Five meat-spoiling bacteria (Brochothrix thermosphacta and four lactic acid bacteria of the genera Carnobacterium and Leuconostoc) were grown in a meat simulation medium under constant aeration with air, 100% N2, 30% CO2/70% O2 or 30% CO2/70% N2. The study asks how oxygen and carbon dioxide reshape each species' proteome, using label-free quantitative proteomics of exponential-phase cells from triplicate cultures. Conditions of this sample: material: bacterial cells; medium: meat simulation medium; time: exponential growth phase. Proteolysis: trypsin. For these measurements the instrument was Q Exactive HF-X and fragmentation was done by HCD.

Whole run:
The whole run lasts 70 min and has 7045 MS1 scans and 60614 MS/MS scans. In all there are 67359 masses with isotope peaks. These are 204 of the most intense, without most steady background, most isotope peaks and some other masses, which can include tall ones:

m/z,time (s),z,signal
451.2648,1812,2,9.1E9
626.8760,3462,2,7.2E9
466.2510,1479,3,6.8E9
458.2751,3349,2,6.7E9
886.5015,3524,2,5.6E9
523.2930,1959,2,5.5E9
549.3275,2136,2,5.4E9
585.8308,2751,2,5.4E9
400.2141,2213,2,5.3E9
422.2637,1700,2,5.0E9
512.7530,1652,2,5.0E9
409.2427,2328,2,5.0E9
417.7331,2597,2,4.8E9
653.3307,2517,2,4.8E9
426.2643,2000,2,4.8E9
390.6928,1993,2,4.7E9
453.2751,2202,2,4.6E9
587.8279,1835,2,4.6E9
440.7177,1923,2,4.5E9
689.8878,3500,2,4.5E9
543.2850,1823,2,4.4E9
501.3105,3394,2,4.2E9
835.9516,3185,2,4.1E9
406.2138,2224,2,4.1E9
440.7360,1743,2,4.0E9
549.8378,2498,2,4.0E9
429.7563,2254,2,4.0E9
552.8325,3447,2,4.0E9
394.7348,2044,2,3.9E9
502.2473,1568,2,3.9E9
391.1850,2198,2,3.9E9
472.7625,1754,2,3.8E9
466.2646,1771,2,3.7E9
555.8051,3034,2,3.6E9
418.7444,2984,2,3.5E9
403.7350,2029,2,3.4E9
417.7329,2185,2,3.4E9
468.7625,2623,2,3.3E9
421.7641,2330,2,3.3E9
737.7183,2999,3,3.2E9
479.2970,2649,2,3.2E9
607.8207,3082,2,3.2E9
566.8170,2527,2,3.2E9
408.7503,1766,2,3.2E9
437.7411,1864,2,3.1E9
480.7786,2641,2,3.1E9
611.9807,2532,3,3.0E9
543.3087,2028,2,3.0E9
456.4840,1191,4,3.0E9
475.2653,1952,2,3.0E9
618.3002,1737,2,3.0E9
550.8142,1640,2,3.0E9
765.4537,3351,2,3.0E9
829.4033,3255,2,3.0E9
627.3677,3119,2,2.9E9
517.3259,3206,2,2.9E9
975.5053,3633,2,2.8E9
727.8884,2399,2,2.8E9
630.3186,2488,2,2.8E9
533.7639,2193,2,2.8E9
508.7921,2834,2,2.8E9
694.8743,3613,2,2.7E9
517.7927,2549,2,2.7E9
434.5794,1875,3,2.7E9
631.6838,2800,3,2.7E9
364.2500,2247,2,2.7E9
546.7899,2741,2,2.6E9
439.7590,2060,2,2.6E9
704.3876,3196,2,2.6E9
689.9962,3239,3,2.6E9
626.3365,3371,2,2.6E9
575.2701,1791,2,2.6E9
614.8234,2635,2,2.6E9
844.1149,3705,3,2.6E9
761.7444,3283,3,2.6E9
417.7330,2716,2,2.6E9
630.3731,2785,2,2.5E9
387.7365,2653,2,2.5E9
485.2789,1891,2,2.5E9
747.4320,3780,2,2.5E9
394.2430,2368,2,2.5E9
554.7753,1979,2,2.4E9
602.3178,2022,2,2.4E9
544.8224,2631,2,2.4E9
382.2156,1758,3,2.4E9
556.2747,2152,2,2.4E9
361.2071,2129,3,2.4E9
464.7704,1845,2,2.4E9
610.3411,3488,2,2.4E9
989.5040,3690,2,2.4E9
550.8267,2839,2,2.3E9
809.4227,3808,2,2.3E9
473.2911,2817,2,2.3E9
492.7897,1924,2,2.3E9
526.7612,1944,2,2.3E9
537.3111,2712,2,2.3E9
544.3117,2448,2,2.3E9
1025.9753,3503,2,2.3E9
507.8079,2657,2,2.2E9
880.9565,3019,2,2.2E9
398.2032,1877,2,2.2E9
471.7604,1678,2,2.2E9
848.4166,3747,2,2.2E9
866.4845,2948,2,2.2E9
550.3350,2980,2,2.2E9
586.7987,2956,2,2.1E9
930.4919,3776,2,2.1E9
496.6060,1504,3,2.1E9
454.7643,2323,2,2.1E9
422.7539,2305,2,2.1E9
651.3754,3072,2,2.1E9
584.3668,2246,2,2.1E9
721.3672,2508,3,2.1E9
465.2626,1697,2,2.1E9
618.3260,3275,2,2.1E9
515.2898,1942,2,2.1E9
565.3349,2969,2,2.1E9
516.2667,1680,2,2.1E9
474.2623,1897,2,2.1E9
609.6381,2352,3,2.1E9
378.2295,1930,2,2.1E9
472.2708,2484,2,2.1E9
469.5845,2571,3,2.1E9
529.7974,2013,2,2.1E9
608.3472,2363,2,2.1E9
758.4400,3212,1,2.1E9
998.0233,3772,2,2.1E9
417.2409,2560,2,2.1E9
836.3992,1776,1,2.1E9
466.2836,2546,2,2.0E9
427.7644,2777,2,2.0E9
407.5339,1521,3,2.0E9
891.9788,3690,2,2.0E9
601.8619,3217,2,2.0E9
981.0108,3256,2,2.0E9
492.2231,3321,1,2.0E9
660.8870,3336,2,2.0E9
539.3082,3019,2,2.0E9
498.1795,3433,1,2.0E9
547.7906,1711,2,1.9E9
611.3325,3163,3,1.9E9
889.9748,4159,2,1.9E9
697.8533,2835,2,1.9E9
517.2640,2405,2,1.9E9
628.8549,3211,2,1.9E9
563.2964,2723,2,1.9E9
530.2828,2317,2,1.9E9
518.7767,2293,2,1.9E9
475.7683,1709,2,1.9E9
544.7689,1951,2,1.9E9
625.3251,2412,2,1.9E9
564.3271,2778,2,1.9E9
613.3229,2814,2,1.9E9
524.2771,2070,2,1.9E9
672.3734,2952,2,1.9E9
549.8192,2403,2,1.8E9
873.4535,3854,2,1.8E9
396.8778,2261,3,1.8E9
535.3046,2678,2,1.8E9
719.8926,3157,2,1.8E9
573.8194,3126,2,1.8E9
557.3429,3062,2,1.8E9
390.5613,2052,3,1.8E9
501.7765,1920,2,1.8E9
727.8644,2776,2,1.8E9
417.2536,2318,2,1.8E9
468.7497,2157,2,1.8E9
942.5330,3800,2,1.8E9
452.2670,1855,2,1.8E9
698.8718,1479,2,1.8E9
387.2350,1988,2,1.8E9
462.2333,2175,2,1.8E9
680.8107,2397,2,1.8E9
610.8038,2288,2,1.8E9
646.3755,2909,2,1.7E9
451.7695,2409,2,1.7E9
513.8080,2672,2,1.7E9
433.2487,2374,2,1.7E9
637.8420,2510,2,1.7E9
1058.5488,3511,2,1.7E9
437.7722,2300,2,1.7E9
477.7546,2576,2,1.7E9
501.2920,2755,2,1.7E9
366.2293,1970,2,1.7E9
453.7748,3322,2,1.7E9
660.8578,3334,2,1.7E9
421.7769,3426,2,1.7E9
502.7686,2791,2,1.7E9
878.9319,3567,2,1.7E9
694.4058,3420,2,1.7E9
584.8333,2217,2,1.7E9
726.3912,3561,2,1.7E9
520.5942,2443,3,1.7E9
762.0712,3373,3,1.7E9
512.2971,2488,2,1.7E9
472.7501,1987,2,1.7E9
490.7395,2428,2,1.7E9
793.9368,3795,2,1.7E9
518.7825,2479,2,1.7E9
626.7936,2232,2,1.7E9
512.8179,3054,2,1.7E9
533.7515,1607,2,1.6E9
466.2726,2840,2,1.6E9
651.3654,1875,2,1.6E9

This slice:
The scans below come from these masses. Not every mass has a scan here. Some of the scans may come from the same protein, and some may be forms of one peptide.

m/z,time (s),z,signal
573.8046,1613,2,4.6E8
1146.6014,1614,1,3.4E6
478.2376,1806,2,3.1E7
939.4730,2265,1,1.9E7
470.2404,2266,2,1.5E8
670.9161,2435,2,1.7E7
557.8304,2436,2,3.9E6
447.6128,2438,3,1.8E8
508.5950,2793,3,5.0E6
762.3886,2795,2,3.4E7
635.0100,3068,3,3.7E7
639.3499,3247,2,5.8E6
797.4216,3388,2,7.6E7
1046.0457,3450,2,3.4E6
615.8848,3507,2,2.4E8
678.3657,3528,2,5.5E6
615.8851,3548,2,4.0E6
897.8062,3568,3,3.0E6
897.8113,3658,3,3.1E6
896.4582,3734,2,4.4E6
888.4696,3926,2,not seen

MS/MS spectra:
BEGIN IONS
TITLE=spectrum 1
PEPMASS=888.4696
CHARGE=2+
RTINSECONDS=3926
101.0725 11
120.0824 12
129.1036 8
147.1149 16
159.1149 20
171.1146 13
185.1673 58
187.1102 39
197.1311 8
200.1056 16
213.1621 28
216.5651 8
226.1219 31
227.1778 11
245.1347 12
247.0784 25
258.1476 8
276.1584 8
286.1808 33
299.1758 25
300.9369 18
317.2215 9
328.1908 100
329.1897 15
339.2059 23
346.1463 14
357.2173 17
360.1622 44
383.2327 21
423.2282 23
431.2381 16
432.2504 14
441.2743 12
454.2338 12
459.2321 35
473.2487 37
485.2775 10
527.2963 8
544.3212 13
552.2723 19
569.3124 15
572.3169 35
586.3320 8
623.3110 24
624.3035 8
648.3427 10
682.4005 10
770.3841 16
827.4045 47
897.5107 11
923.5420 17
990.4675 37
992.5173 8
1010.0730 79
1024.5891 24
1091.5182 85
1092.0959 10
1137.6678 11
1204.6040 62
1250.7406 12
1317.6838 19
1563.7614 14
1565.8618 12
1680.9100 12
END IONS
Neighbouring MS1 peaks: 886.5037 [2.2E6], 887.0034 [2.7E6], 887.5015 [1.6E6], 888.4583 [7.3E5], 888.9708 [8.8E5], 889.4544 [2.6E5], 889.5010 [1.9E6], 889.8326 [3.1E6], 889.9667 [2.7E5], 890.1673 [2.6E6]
Call: LVDMLITYGFAEFEK
Estimated probability: 90%
Peak assignments:
328.1908 → b3
1091.5182 → y9
1204.6040 → y10
185.1673 → a2
827.4045 → y7
360.1622 → DML internal
473.2487 → DMLI internal
990.4675 → y8
459.2321 → b4
572.3169 → b5
213.1621 → b2
247.0784 → DM internal
623.3110 → y5
423.2282 → y3
552.2723 → y4
1317.6838 → y11
147.1149 → y1
770.3841 → y6
431.2381 → a4
1563.7614 → y13
346.1463 → VDM internal
544.3212 → a5
245.1347 → ML internal
120.0824 → imm F
227.1778 → LI internal
276.1584 → y2
129.1036 → y1-H2O
258.1476 → y2-H2O
Probable co-eluting peptide: SVVAQYPQLNSDLLITGALLHDLGK (3+, m/z 889.17): b2 187.1102, b3 286.1808, y3 317.2215, b4 357.2173, y4 432.2504, b5 485.2775, y5 569.3124, b6 648.3427, y6 682.4005, y9 923.5420, y10 1024.5891

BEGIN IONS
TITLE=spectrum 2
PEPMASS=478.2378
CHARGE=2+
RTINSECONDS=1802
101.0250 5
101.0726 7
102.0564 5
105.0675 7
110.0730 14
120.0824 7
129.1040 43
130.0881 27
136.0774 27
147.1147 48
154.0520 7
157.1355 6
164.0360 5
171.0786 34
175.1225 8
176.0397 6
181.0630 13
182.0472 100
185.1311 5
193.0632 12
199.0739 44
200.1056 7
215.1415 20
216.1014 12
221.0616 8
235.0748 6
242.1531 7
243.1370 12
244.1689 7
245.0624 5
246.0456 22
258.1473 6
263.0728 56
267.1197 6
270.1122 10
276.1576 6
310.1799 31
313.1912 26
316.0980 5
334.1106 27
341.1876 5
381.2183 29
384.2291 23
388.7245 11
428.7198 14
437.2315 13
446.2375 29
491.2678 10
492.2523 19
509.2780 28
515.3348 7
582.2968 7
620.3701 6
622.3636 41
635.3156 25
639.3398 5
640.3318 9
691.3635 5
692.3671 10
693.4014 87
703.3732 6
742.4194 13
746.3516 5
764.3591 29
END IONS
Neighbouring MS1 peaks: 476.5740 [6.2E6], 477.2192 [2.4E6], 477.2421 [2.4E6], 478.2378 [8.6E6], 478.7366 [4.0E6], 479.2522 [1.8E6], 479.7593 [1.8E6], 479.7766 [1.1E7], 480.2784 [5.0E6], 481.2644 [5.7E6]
Call: DM(+15.99)AIQAYK
Estimated probability: 99%
Peak assignments:
693.4014 → y6
263.0728 → b2
147.1147 → y1
199.0739 → b2-CH4SO
129.1040 → y1-H2O
622.3636 → y5
310.1799 → y2
381.2183 → y3
446.2375 → precursor-CH4SO++
509.2780 → y4
136.0774 → imm Y
130.0881 → y1-NH3
334.1106 → b3
313.1912 → AIQ internal
384.2291 → AIQA internal
492.2523 → y4-NH3
491.2678 → y4-H2O
270.1122 → b3-CH4SO
582.2968 → b6-CH4SO
101.0726 → imm Q
235.0748 → a2
316.0980 → b3-H2O
245.0624 → b2-H2O

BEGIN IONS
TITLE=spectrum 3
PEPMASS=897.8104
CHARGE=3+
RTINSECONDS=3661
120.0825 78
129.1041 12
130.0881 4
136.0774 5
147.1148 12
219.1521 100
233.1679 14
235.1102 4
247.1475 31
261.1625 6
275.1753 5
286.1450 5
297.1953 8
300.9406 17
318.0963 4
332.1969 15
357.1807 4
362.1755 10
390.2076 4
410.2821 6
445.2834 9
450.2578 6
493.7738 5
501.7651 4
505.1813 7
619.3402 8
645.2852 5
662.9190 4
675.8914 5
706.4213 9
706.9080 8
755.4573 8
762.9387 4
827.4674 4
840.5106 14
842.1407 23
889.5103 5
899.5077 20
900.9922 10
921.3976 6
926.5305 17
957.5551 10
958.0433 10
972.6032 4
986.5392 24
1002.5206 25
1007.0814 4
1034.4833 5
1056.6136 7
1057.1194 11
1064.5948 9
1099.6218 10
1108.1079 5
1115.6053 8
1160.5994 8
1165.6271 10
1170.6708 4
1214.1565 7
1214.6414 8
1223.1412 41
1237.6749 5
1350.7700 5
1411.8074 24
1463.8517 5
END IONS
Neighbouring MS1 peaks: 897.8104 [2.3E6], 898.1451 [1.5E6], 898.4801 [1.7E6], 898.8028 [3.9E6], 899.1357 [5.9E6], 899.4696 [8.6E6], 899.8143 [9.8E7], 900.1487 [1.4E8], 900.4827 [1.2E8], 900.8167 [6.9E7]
Call: FVDN(+0.98)SDVLFEIPAKLPESVTNEVK
Estimated probability: 90%
Peak assignments:
219.1521 → a2
120.0825 → imm F
1223.1412 → y22++
247.1475 → b2
1002.5206 → y9
1411.8074 → y13
233.1679 → LF-CO internal
147.1148 → y1
129.1041 → y1-H2O
1165.6271 → y21++
362.1755 → b3
957.5551 → y17++
1064.5948 → y19++
297.1953 → PAK internal
1115.6053 → y10
261.1625 → LF internal
410.2821 → IPAK internal
1108.1079 → y20++
762.9387 → y14++
1007.0814 → y18++
827.4674 → y15++
501.7651 → y9++
390.2076 → LFE internal
318.0963 → DN(+0.98)S internal
130.0881 → y1-NH3

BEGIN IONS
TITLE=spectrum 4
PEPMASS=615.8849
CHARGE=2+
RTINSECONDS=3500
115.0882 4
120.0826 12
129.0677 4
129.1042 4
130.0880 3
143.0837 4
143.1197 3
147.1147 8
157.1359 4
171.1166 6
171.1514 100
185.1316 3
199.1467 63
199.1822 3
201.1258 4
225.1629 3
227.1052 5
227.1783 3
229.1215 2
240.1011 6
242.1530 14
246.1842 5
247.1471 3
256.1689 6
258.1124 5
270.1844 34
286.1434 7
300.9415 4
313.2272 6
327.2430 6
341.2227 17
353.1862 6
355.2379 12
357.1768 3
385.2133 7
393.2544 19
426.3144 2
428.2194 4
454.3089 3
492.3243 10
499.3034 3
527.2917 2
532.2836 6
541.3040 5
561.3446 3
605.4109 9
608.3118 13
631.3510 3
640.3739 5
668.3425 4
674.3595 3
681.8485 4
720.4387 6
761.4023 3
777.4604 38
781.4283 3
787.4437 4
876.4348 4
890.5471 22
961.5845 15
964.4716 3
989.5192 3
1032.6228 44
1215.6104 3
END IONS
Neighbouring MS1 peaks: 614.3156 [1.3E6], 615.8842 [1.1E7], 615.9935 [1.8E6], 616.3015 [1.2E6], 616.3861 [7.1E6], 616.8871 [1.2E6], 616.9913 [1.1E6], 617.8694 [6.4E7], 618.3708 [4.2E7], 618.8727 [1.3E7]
Call: VVAALGDIVFVK
Estimated probability: 99%
Peak assignments:
171.1514 → a2
199.1467 → b2
1032.6228 → y10
777.4604 → y7
270.1844 → b3
890.5471 → y8
393.2544 → y3
341.2227 → b4
961.5845 → y9
242.1530 → VAA internal
355.2379 → VAAL internal
120.0826 → imm F
492.3243 → y4
605.4109 → y5
147.1147 → y1
286.1434 → LGD internal
385.2133 → GDIV internal
313.2272 → a4
171.1166 → VA internal
720.4387 → y6
256.1689 → AAL internal
246.1842 → y2
143.0837 → AA internal
129.1042 → y1-H2O
201.1258 → DI-CO internal
157.1359 → AL-CO internal
115.0882 → AA-CO internal
143.1197 → VA-CO internal
454.3089 → b5
130.0880 → y1-NH3
185.1316 → AL internal
247.1471 → VF internal
229.1215 → DI internal
426.3144 → a5

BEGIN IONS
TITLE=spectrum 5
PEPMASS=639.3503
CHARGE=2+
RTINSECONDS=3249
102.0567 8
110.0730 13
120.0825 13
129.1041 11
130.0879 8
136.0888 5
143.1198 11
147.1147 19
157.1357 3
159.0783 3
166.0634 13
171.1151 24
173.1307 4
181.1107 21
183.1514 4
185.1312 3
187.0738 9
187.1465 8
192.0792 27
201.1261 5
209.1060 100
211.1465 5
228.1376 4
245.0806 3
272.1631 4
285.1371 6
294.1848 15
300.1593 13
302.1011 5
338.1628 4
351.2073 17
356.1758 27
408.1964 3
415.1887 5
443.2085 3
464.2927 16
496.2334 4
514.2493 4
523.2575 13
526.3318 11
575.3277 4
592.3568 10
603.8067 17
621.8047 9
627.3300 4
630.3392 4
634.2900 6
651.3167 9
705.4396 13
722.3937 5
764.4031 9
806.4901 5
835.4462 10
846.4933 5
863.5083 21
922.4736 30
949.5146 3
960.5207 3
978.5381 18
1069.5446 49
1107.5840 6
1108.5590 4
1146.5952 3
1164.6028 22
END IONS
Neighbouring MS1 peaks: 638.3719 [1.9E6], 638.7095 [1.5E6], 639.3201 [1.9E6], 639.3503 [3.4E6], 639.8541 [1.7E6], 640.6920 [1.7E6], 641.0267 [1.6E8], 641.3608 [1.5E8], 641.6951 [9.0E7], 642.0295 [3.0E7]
Call: LGEDGTLQGLFK
Estimated probability: 99%
Peak assignments:
171.1151 → b2
1164.6028 → y11
863.5083 → y8
147.1147 → y1
978.5381 → y9
464.2927 → y4
294.1848 → y2
120.0825 → imm F
300.1593 → b3
705.4396 → y6
143.1198 → a2
129.1041 → y1-H2O
592.3568 → y5
102.0567 → imm E
130.0879 → y1-NH3
1107.5840 → y10
302.1011 → GED internal
806.4901 → y7
415.1887 → b4
575.3277 → y5-NH3
272.1631 → a3
630.3392 → precursor-H2O++
1146.5952 → y11-H2O
960.5207 → y9-H2O

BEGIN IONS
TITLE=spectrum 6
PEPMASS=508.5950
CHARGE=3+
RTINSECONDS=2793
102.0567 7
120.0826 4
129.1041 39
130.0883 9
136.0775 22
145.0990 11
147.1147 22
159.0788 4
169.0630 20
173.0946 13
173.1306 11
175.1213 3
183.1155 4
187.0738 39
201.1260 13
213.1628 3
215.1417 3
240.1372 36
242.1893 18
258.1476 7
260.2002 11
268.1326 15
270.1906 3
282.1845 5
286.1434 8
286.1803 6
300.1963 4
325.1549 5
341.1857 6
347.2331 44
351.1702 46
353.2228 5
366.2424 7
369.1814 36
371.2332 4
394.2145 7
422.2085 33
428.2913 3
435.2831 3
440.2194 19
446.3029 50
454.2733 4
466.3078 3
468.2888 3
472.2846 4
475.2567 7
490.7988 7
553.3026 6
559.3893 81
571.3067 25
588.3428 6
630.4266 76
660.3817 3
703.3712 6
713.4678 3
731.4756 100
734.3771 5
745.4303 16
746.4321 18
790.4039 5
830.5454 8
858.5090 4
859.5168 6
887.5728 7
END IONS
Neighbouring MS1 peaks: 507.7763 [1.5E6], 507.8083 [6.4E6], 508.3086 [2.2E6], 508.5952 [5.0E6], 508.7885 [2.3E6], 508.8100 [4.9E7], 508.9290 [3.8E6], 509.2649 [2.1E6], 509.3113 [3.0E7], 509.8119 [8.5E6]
Call: RLWDYSDIDNVK
Estimated probability: 90%
Peak assignments:
129.1041 → y1-H2O
571.3067 → b4
136.0775 → imm Y
147.1147 → y1
130.0883 → y1-NH3
475.2567 → y4
703.3712 → y6
588.3428 → y5
790.4039 → y7
734.3771 → b5

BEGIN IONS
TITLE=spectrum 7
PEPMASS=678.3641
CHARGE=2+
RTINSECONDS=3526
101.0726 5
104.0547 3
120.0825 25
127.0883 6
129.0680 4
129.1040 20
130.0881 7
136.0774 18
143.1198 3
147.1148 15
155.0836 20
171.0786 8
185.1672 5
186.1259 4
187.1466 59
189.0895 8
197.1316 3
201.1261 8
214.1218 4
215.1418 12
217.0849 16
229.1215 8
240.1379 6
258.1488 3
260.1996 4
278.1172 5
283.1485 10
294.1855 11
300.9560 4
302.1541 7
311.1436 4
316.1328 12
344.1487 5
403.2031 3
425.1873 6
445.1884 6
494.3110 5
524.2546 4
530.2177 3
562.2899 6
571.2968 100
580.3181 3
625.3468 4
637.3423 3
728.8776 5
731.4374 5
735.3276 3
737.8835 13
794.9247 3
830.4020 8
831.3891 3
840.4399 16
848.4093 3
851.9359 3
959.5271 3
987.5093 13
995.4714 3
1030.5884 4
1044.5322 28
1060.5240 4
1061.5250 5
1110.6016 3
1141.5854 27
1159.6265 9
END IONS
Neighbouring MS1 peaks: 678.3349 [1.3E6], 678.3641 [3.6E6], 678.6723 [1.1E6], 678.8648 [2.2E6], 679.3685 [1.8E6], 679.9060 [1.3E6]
Call: TLPGFTNMSLFK
Estimated probability: 99%
Peak assignments:
571.2968 → y10++
187.1466 → a2
1044.5322 → y9
1141.5854 → y10
120.0825 → imm F
155.0836 → PG internal
129.1040 → y1-H2O
840.4399 → y7
147.1148 → y1
987.5093 → y8
215.1418 → b2
294.1855 → y2
201.1261 → SL internal
302.1541 → PGF internal
130.0881 → y1-NH3
562.2899 → y10-H2O++
127.0883 → PG-CO internal
625.3468 → y5
104.0547 → imm M
197.1316 → b2-H2O
403.2031 → PGFT internal

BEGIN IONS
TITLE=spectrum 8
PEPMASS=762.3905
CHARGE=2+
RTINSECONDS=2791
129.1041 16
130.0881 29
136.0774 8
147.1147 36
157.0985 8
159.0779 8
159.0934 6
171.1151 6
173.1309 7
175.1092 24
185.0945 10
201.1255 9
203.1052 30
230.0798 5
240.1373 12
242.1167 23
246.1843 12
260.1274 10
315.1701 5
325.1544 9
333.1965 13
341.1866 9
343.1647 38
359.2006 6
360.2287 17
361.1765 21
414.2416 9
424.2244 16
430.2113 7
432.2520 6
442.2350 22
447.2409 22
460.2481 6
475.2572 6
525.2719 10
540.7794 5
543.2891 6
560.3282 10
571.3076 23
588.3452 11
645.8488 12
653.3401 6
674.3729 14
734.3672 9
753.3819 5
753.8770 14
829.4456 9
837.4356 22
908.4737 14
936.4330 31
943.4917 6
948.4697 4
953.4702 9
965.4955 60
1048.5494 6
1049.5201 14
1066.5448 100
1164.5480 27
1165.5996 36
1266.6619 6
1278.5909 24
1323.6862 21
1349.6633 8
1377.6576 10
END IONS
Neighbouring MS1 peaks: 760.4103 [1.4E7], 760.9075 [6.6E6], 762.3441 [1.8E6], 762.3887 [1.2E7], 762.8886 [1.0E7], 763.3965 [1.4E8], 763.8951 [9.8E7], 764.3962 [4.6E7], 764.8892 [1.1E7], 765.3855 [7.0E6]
Same neutral mass as scan 6, at another charge and at about the same time. Shared peaks include that scan's b4, b5, y1, y4 and y5.
Call: RLWDYSDIDNVK
Estimated probability: 99%
Peak assignments:
343.1647 → IDN internal
147.1147 → y1
936.4330 → b7
130.0881 → y1-NH3
1164.5480 → b9
1278.5909 → b10
571.3076 → b4
442.2350 → IDNV internal
360.2287 → y3
129.1041 → y1-H2O
1049.5201 → b8
753.8770 → precursor-NH3++
246.1843 → y2
588.3452 → y5
1377.6576 → b11
734.3672 → b5
953.4702 → y8
136.0774 → imm Y
1349.6633 → y11-H2O
475.2572 → y4
159.0934 → imm W
753.3819 → precursor-H2O++

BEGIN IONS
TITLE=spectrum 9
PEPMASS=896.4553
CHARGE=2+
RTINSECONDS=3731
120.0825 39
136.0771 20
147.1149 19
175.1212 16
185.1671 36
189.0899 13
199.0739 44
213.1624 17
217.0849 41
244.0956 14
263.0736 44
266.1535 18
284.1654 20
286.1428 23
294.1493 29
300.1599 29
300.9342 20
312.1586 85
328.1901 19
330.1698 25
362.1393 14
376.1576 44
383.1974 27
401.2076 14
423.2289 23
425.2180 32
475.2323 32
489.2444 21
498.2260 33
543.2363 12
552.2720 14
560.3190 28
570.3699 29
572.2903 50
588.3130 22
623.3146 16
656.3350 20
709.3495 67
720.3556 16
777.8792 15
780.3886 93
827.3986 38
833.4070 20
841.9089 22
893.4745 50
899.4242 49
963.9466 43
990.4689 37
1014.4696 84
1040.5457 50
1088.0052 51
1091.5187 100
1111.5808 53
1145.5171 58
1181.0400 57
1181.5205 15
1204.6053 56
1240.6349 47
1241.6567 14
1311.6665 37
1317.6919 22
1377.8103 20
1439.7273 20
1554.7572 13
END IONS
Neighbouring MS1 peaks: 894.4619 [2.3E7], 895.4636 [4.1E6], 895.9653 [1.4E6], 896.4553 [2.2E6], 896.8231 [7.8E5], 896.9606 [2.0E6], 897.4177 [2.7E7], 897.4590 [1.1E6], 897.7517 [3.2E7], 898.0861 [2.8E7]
Relative to scan 1, this peptide measures about 15.97 Da heavier. Recurring here: that scan's y3, y4, y5, y7, y8, y9, y10 and y11.
Call: LVDM(+15.99)LITYGFAEFEK
Estimated probability: 99%
Peak assignments:
1091.5187 → y9
1204.6053 → y10
1240.6349 → b11
376.1576 → DM(+15.99)L internal
120.0825 → imm F
827.3986 → y7
990.4689 → y8
185.1671 → a2
475.2323 → b4
560.3190 → a5
423.2289 → y3
588.3130 → b5
1317.6919 → y11
489.2444 → DM(+15.99)LI internal
136.0771 → imm Y
147.1149 → y1
328.1901 → b3
213.1624 → b2
623.3146 → y5
552.2720 → y4

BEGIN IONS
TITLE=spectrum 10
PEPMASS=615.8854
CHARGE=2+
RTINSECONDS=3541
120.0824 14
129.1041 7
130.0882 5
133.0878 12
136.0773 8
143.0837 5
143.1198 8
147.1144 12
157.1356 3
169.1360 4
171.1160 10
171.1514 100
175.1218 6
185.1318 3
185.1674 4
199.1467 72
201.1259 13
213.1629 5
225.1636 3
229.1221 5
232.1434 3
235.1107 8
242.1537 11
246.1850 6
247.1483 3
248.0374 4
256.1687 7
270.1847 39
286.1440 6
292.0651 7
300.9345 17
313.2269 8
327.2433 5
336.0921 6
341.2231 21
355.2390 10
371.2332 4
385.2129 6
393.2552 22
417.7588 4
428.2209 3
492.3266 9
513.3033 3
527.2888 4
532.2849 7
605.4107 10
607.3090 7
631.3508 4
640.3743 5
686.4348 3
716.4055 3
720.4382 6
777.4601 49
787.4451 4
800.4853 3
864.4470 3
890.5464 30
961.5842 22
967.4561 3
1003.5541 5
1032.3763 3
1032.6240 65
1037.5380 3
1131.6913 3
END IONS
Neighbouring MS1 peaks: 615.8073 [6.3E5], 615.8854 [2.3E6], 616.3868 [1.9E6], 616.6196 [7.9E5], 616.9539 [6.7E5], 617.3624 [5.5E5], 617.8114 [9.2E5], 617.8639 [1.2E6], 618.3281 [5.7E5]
Same precursor as scan 4. Recurring here: scan 4's y3, y4, y5, y6, y7, y8, y9 and y10.
Call: VVAALGDIVFVK
Estimated probability: 99%
Peak assignments:
171.1514 → a2
199.1467 → b2
1032.6240 → y10
777.4601 → y7
270.1847 → b3
890.5464 → y8
393.2552 → y3
961.5842 → y9
341.2231 → b4
120.0824 → imm F
201.1259 → DI-CO internal
147.1144 → y1
242.1537 → VAA internal
605.4107 → y5
171.1160 → VA internal
355.2390 → VAAL internal
492.3266 → y4
143.1198 → VA-CO internal
313.2269 → a4
256.1687 → AAL internal
129.1041 → y1-H2O
246.1850 → y2
720.4382 → y6
286.1440 → LGD internal
385.2129 → GDIV internal
213.1629 → IV internal
143.0837 → AA internal
229.1221 → DI internal
130.0882 → y1-NH3
185.1674 → IV-CO internal
185.1318 → AL internal
157.1356 → AL-CO internal
247.1483 → VF internal
1131.6913 → y11

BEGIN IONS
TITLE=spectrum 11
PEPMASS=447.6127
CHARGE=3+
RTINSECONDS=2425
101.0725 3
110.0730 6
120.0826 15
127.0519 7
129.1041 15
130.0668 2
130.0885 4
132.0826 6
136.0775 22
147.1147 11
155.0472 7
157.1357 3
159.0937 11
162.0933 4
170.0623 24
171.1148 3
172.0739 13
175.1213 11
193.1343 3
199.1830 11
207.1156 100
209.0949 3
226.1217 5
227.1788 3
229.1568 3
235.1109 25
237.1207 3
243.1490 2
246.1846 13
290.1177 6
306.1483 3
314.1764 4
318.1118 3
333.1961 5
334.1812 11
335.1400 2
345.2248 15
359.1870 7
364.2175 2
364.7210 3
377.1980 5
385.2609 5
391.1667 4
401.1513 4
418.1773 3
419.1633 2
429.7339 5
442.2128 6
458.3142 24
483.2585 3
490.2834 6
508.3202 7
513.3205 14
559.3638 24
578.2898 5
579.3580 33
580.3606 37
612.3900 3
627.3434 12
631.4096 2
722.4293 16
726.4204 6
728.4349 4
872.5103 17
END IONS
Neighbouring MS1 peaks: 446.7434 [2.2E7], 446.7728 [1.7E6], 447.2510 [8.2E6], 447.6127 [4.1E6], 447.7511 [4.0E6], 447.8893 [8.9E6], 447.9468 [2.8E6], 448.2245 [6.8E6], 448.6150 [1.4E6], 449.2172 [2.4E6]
Call: LLNKPYVGAPLR
Estimated probability: 90%
Peak assignments:
136.0775 → imm Y
872.5103 → y8
513.3205 → y5
175.1213 → y1
199.1830 → a2
385.2609 → y3
193.1343 → y3++
612.3900 → y6
227.1788 → b2

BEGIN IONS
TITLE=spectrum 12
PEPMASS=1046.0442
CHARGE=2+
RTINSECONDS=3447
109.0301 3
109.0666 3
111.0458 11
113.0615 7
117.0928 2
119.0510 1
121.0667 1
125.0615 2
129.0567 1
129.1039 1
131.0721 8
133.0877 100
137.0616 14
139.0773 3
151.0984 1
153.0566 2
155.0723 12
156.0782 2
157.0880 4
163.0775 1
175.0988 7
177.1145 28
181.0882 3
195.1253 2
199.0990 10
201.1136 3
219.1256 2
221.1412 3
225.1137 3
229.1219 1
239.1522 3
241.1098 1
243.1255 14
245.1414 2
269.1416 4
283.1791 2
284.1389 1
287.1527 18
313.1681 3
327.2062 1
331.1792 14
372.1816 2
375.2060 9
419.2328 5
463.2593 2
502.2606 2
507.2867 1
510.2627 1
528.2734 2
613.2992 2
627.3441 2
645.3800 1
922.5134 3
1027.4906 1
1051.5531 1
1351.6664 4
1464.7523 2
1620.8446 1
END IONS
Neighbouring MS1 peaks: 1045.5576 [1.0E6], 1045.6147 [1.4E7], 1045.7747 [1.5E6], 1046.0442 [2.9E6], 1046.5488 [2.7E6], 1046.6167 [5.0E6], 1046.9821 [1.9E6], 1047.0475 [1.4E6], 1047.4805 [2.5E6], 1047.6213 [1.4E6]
Call: ELEVGVIGNEEPIVSEIGAH
Estimated probability: 90%
Peak assignments:
1351.6664 → y13
922.5134 → y9
1464.7523 → y14
613.2992 → y6
627.3441 → b6
372.1816 → b3
528.2734 → b5
156.0782 → y1
510.2627 → b5-H2O
1051.5531 → y10
1620.8446 → y16
284.1389 → y3

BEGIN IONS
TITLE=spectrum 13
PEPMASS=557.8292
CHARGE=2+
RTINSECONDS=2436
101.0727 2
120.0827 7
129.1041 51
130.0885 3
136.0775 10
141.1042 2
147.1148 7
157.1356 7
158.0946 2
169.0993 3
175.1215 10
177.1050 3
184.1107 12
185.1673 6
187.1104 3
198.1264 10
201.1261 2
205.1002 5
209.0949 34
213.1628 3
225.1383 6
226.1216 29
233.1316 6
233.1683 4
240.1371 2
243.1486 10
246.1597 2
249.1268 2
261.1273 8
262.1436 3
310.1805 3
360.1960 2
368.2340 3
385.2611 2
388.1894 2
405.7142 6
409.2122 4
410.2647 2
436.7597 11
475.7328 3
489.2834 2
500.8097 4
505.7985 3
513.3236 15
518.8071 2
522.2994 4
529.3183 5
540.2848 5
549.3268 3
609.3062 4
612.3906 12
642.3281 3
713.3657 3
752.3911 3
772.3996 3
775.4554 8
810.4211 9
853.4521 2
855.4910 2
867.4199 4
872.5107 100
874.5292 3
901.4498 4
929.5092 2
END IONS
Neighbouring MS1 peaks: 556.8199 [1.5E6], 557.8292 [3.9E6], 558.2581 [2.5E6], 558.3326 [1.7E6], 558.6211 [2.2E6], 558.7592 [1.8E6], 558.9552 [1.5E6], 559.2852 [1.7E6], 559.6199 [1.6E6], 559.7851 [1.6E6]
Against scan 11, the neutral mass is about 226.17 Da lighter. The two peak together, so the shorter may have broken off the longer in the ion source. The peaks in common include that scan's y1, y3, y5, y6 and y8.
Call: NKPYVGAPLR
Estimated probability: 99%
Peak assignments:
872.5107 → y8
226.1216 → b2-NH3
513.3236 → y5
612.3906 → y6
436.7597 → y8++
243.1486 → b2
175.1215 → y1
136.0775 → imm Y
810.4211 → b8-NH3
775.4554 → y7
261.1273 → PY internal
233.1316 → PY-CO internal
225.1383 → b2-H2O
405.7142 → b8-NH3++
500.8097 → y9++
368.2340 → y3-NH3
642.3281 → b6-NH3
169.0993 → AP internal
713.3657 → b7-NH3
385.2611 → y3
158.0946 → y1-NH3
360.1960 → PYV internal
141.1042 → AP-CO internal
855.4910 → y8-NH3

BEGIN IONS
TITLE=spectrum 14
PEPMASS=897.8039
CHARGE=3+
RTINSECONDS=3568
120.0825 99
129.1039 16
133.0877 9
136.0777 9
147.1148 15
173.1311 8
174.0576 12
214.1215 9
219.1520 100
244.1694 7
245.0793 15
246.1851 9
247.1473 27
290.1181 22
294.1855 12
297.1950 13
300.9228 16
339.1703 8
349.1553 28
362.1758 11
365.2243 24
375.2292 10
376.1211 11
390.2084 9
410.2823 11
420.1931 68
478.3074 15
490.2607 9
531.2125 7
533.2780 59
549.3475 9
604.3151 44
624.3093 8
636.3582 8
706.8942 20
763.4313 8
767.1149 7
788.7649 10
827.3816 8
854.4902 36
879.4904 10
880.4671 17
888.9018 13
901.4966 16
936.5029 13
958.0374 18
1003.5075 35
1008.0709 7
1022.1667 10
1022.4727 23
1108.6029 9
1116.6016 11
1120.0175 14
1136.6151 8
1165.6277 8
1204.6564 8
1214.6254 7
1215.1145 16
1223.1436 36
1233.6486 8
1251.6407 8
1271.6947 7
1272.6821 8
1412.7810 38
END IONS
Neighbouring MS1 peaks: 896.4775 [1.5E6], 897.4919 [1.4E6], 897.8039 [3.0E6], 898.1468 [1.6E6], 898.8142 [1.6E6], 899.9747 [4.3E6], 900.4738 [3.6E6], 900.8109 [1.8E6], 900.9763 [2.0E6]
Same precursor as scan 3, but 2 min earlier. A modification may sit on another residue here, which would move the fragments between the two sites. The peaks in common include that scan's b2, b3, y1, y21++ and y22++.
Call: FVDNSDVLFEIPAKLPESVTN(+0.98)EVK
Estimated probability: 98%
Peak assignments:
219.1520 → a2
120.0825 → imm F
1412.7810 → y13
1223.1436 → y22++
1003.5075 → y9
247.1473 → b2
706.8942 → y13++
958.0374 → y17++
129.1039 → y1-H2O
901.4966 → y16++
1215.1145 → b22-NH3++
147.1148 → y1
245.0793 → N(+0.98)E internal
297.1950 → PAK internal
362.1758 → b3
410.2823 → IPAK internal
1116.6016 → y10
375.2292 → y3
246.1851 → y2
390.2084 → LFE internal
1108.6029 → y20++
490.2607 → y4
1272.6821 → y23++
763.4313 → y14++
1165.6277 → y21++
1214.6254 → y22-NH3++

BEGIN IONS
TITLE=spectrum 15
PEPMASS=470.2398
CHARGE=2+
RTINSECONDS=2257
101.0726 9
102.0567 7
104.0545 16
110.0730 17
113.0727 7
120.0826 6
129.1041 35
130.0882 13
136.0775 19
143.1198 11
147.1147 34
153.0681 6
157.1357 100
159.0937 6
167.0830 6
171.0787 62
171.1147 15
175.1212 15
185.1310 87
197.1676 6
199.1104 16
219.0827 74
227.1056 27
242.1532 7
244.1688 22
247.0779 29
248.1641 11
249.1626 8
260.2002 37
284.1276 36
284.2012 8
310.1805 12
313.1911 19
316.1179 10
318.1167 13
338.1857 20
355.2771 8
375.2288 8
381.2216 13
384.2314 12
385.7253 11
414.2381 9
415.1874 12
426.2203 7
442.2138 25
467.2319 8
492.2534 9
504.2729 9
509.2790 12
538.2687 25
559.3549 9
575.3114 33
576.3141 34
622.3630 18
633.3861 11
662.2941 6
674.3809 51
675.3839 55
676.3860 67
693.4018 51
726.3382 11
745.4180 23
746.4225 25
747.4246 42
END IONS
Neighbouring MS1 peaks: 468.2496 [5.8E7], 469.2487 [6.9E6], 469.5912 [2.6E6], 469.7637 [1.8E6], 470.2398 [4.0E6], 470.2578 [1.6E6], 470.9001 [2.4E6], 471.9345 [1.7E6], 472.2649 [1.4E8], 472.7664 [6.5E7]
Compared with scan 2, the neutral mass is about 16.00 Da lighter. The peaks in common include scan 2's y1, y2, y3, y4, y5 and y6. Moved by the same mass: scan 2's b2 to 247.0779, b3 to 318.1167.
Call: DMAIQAYK
Estimated probability: 98%
Peak assignments:
219.0827 → a2
693.4018 → y6
129.1041 → y1-H2O
147.1147 → y1
247.0779 → b2
313.1911 → AIQ internal
136.0775 → imm Y
622.3630 → y5
104.0545 → imm M
381.2216 → y3
130.0882 → y1-NH3
318.1167 → b3
509.2790 → y4
384.2314 → AIQA internal
310.1805 → y2
492.2534 → y4-NH3
101.0726 → imm Q

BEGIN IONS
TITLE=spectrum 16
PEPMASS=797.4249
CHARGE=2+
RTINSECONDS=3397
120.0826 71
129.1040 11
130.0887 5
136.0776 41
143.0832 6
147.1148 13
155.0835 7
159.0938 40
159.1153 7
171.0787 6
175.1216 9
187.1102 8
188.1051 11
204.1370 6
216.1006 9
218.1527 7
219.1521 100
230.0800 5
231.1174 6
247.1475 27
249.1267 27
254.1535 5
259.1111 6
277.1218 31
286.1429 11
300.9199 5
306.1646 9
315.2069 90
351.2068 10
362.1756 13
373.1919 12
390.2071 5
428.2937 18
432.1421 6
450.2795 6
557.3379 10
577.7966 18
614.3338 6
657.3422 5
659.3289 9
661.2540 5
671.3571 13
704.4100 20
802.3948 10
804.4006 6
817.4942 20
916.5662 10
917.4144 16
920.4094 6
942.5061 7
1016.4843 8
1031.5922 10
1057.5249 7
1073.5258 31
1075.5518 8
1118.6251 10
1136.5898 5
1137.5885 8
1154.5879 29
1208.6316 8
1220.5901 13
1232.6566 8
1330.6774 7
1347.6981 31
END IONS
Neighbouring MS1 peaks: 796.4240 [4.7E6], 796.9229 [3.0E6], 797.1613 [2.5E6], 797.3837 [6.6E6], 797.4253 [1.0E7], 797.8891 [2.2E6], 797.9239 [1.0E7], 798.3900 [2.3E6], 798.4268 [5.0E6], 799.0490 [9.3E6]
Relative to scan 14, this peptide measures about 1097.55 Da lighter. The peaks in common include that scan's b2, b3 and y1.
Call: FVDNSDVLFEIPAK
Estimated probability: 99%
Peak assignments:
219.1521 → a2
315.2069 → y3
120.0826 → imm F
1347.6981 → y12
277.1218 → FE internal
249.1267 → FE-CO internal
247.1475 → b2
817.4942 → y7
704.4100 → y6
428.2937 → y4
147.1148 → y1
362.1756 → b3
129.1040 → y1-H2O
1118.6251 → y10
557.3379 → y5
916.5662 → y8
1031.5922 → y9
1330.6774 → y12-NH3
218.1527 → y2
432.1421 → DNSD internal
259.1111 → FE-H2O internal
661.2540 → b6-NH3
130.0887 → y1-NH3
390.2071 → LFE internal
230.0800 → DN internal
Probable co-eluting peptide: SVWFGVDMGPQVDR (2+, m/z 796.89): y1 175.1216, b2 187.1102, b3 373.1919, y5 614.3338, y6 671.3571, y7 802.3948, y10 1073.5258, y11 1220.5901

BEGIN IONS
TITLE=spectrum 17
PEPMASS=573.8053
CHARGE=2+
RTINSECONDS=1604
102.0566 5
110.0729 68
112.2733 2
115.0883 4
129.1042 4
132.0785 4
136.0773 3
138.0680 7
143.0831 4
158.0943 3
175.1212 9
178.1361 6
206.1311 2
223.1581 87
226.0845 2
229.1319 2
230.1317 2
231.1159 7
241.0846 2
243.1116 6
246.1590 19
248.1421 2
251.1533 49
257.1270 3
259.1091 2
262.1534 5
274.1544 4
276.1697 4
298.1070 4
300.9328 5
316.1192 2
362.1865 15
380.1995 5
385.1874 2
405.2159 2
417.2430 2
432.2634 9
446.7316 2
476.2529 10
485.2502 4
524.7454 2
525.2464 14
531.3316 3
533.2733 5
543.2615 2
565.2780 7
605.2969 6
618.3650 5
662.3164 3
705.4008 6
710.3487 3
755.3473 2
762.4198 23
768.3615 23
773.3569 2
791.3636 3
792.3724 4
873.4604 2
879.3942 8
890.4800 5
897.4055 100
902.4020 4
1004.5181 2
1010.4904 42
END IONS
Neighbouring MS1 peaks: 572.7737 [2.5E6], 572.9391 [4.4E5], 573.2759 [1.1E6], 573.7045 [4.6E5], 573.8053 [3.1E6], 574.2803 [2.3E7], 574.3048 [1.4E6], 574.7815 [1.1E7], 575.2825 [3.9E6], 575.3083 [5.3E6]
Call: AANQGSSVGISR
Estimated probability: 90%
Peak assignments:
762.4198 → y8
175.1212 → y1
432.2634 → y4
705.4008 → y7
618.3650 → y6
262.1534 → y2
890.4800 → y9
115.0883 → a2
143.0831 → b2
531.3316 → y5
257.1270 → b3
158.0943 → y1-NH3
873.4604 → y9-NH3
755.3473 → b9-NH3
1004.5181 → y10
229.1319 → a3
385.1874 → b4

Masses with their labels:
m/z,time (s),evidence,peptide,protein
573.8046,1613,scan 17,AANQGSSVGISR,ddl
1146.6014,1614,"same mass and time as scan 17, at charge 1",AANQGSSVGISR,ddl
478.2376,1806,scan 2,DM(+15.99)AIQAYK,ddl
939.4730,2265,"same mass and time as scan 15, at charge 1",DMAIQAYK,ddl
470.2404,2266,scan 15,DMAIQAYK,ddl
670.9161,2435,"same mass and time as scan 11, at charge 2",LLNKPYVGAPLR,ddl
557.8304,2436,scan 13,NKPYVGAPLR,ddl
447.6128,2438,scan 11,LLNKPYVGAPLR,ddl
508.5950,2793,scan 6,RLWDYSDIDNVK,ddl
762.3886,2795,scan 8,RLWDYSDIDNVK,ddl
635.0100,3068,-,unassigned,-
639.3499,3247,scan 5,LGEDGTLQGLFK,ddl
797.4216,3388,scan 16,FVDNSDVLFEIPAK,ddl
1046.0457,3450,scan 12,ELEVGVIGNEEPIVSEIGAH,ddl
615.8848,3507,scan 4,VVAALGDIVFVK,ddl
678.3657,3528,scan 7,TLPGFTNMSLFK,ddl
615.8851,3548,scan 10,VVAALGDIVFVK,ddl
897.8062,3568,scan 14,FVDNSDVLFEIPAKLPESVTN(+0.98)EVK,ddl
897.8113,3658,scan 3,FVDN(+0.98)SDVLFEIPAKLPESVTNEVK,ddl
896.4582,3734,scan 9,LVDM(+15.99)LITYGFAEFEK,ddl
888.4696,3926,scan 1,LVDMLITYGFAEFEK,ddl

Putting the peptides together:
- Scans 1, 2, 3, 4, 5, 6, 7, 8, 9, 10, 11, 12, 13, 14, 15, 16 and 17: 12 peptides of D-alanine--D-alanine ligase (ddl, A0A9Q3SWR8). These scans cover residues 105-128, 169-192, 224-243, 261-292 and 319-357 of its 377 residues.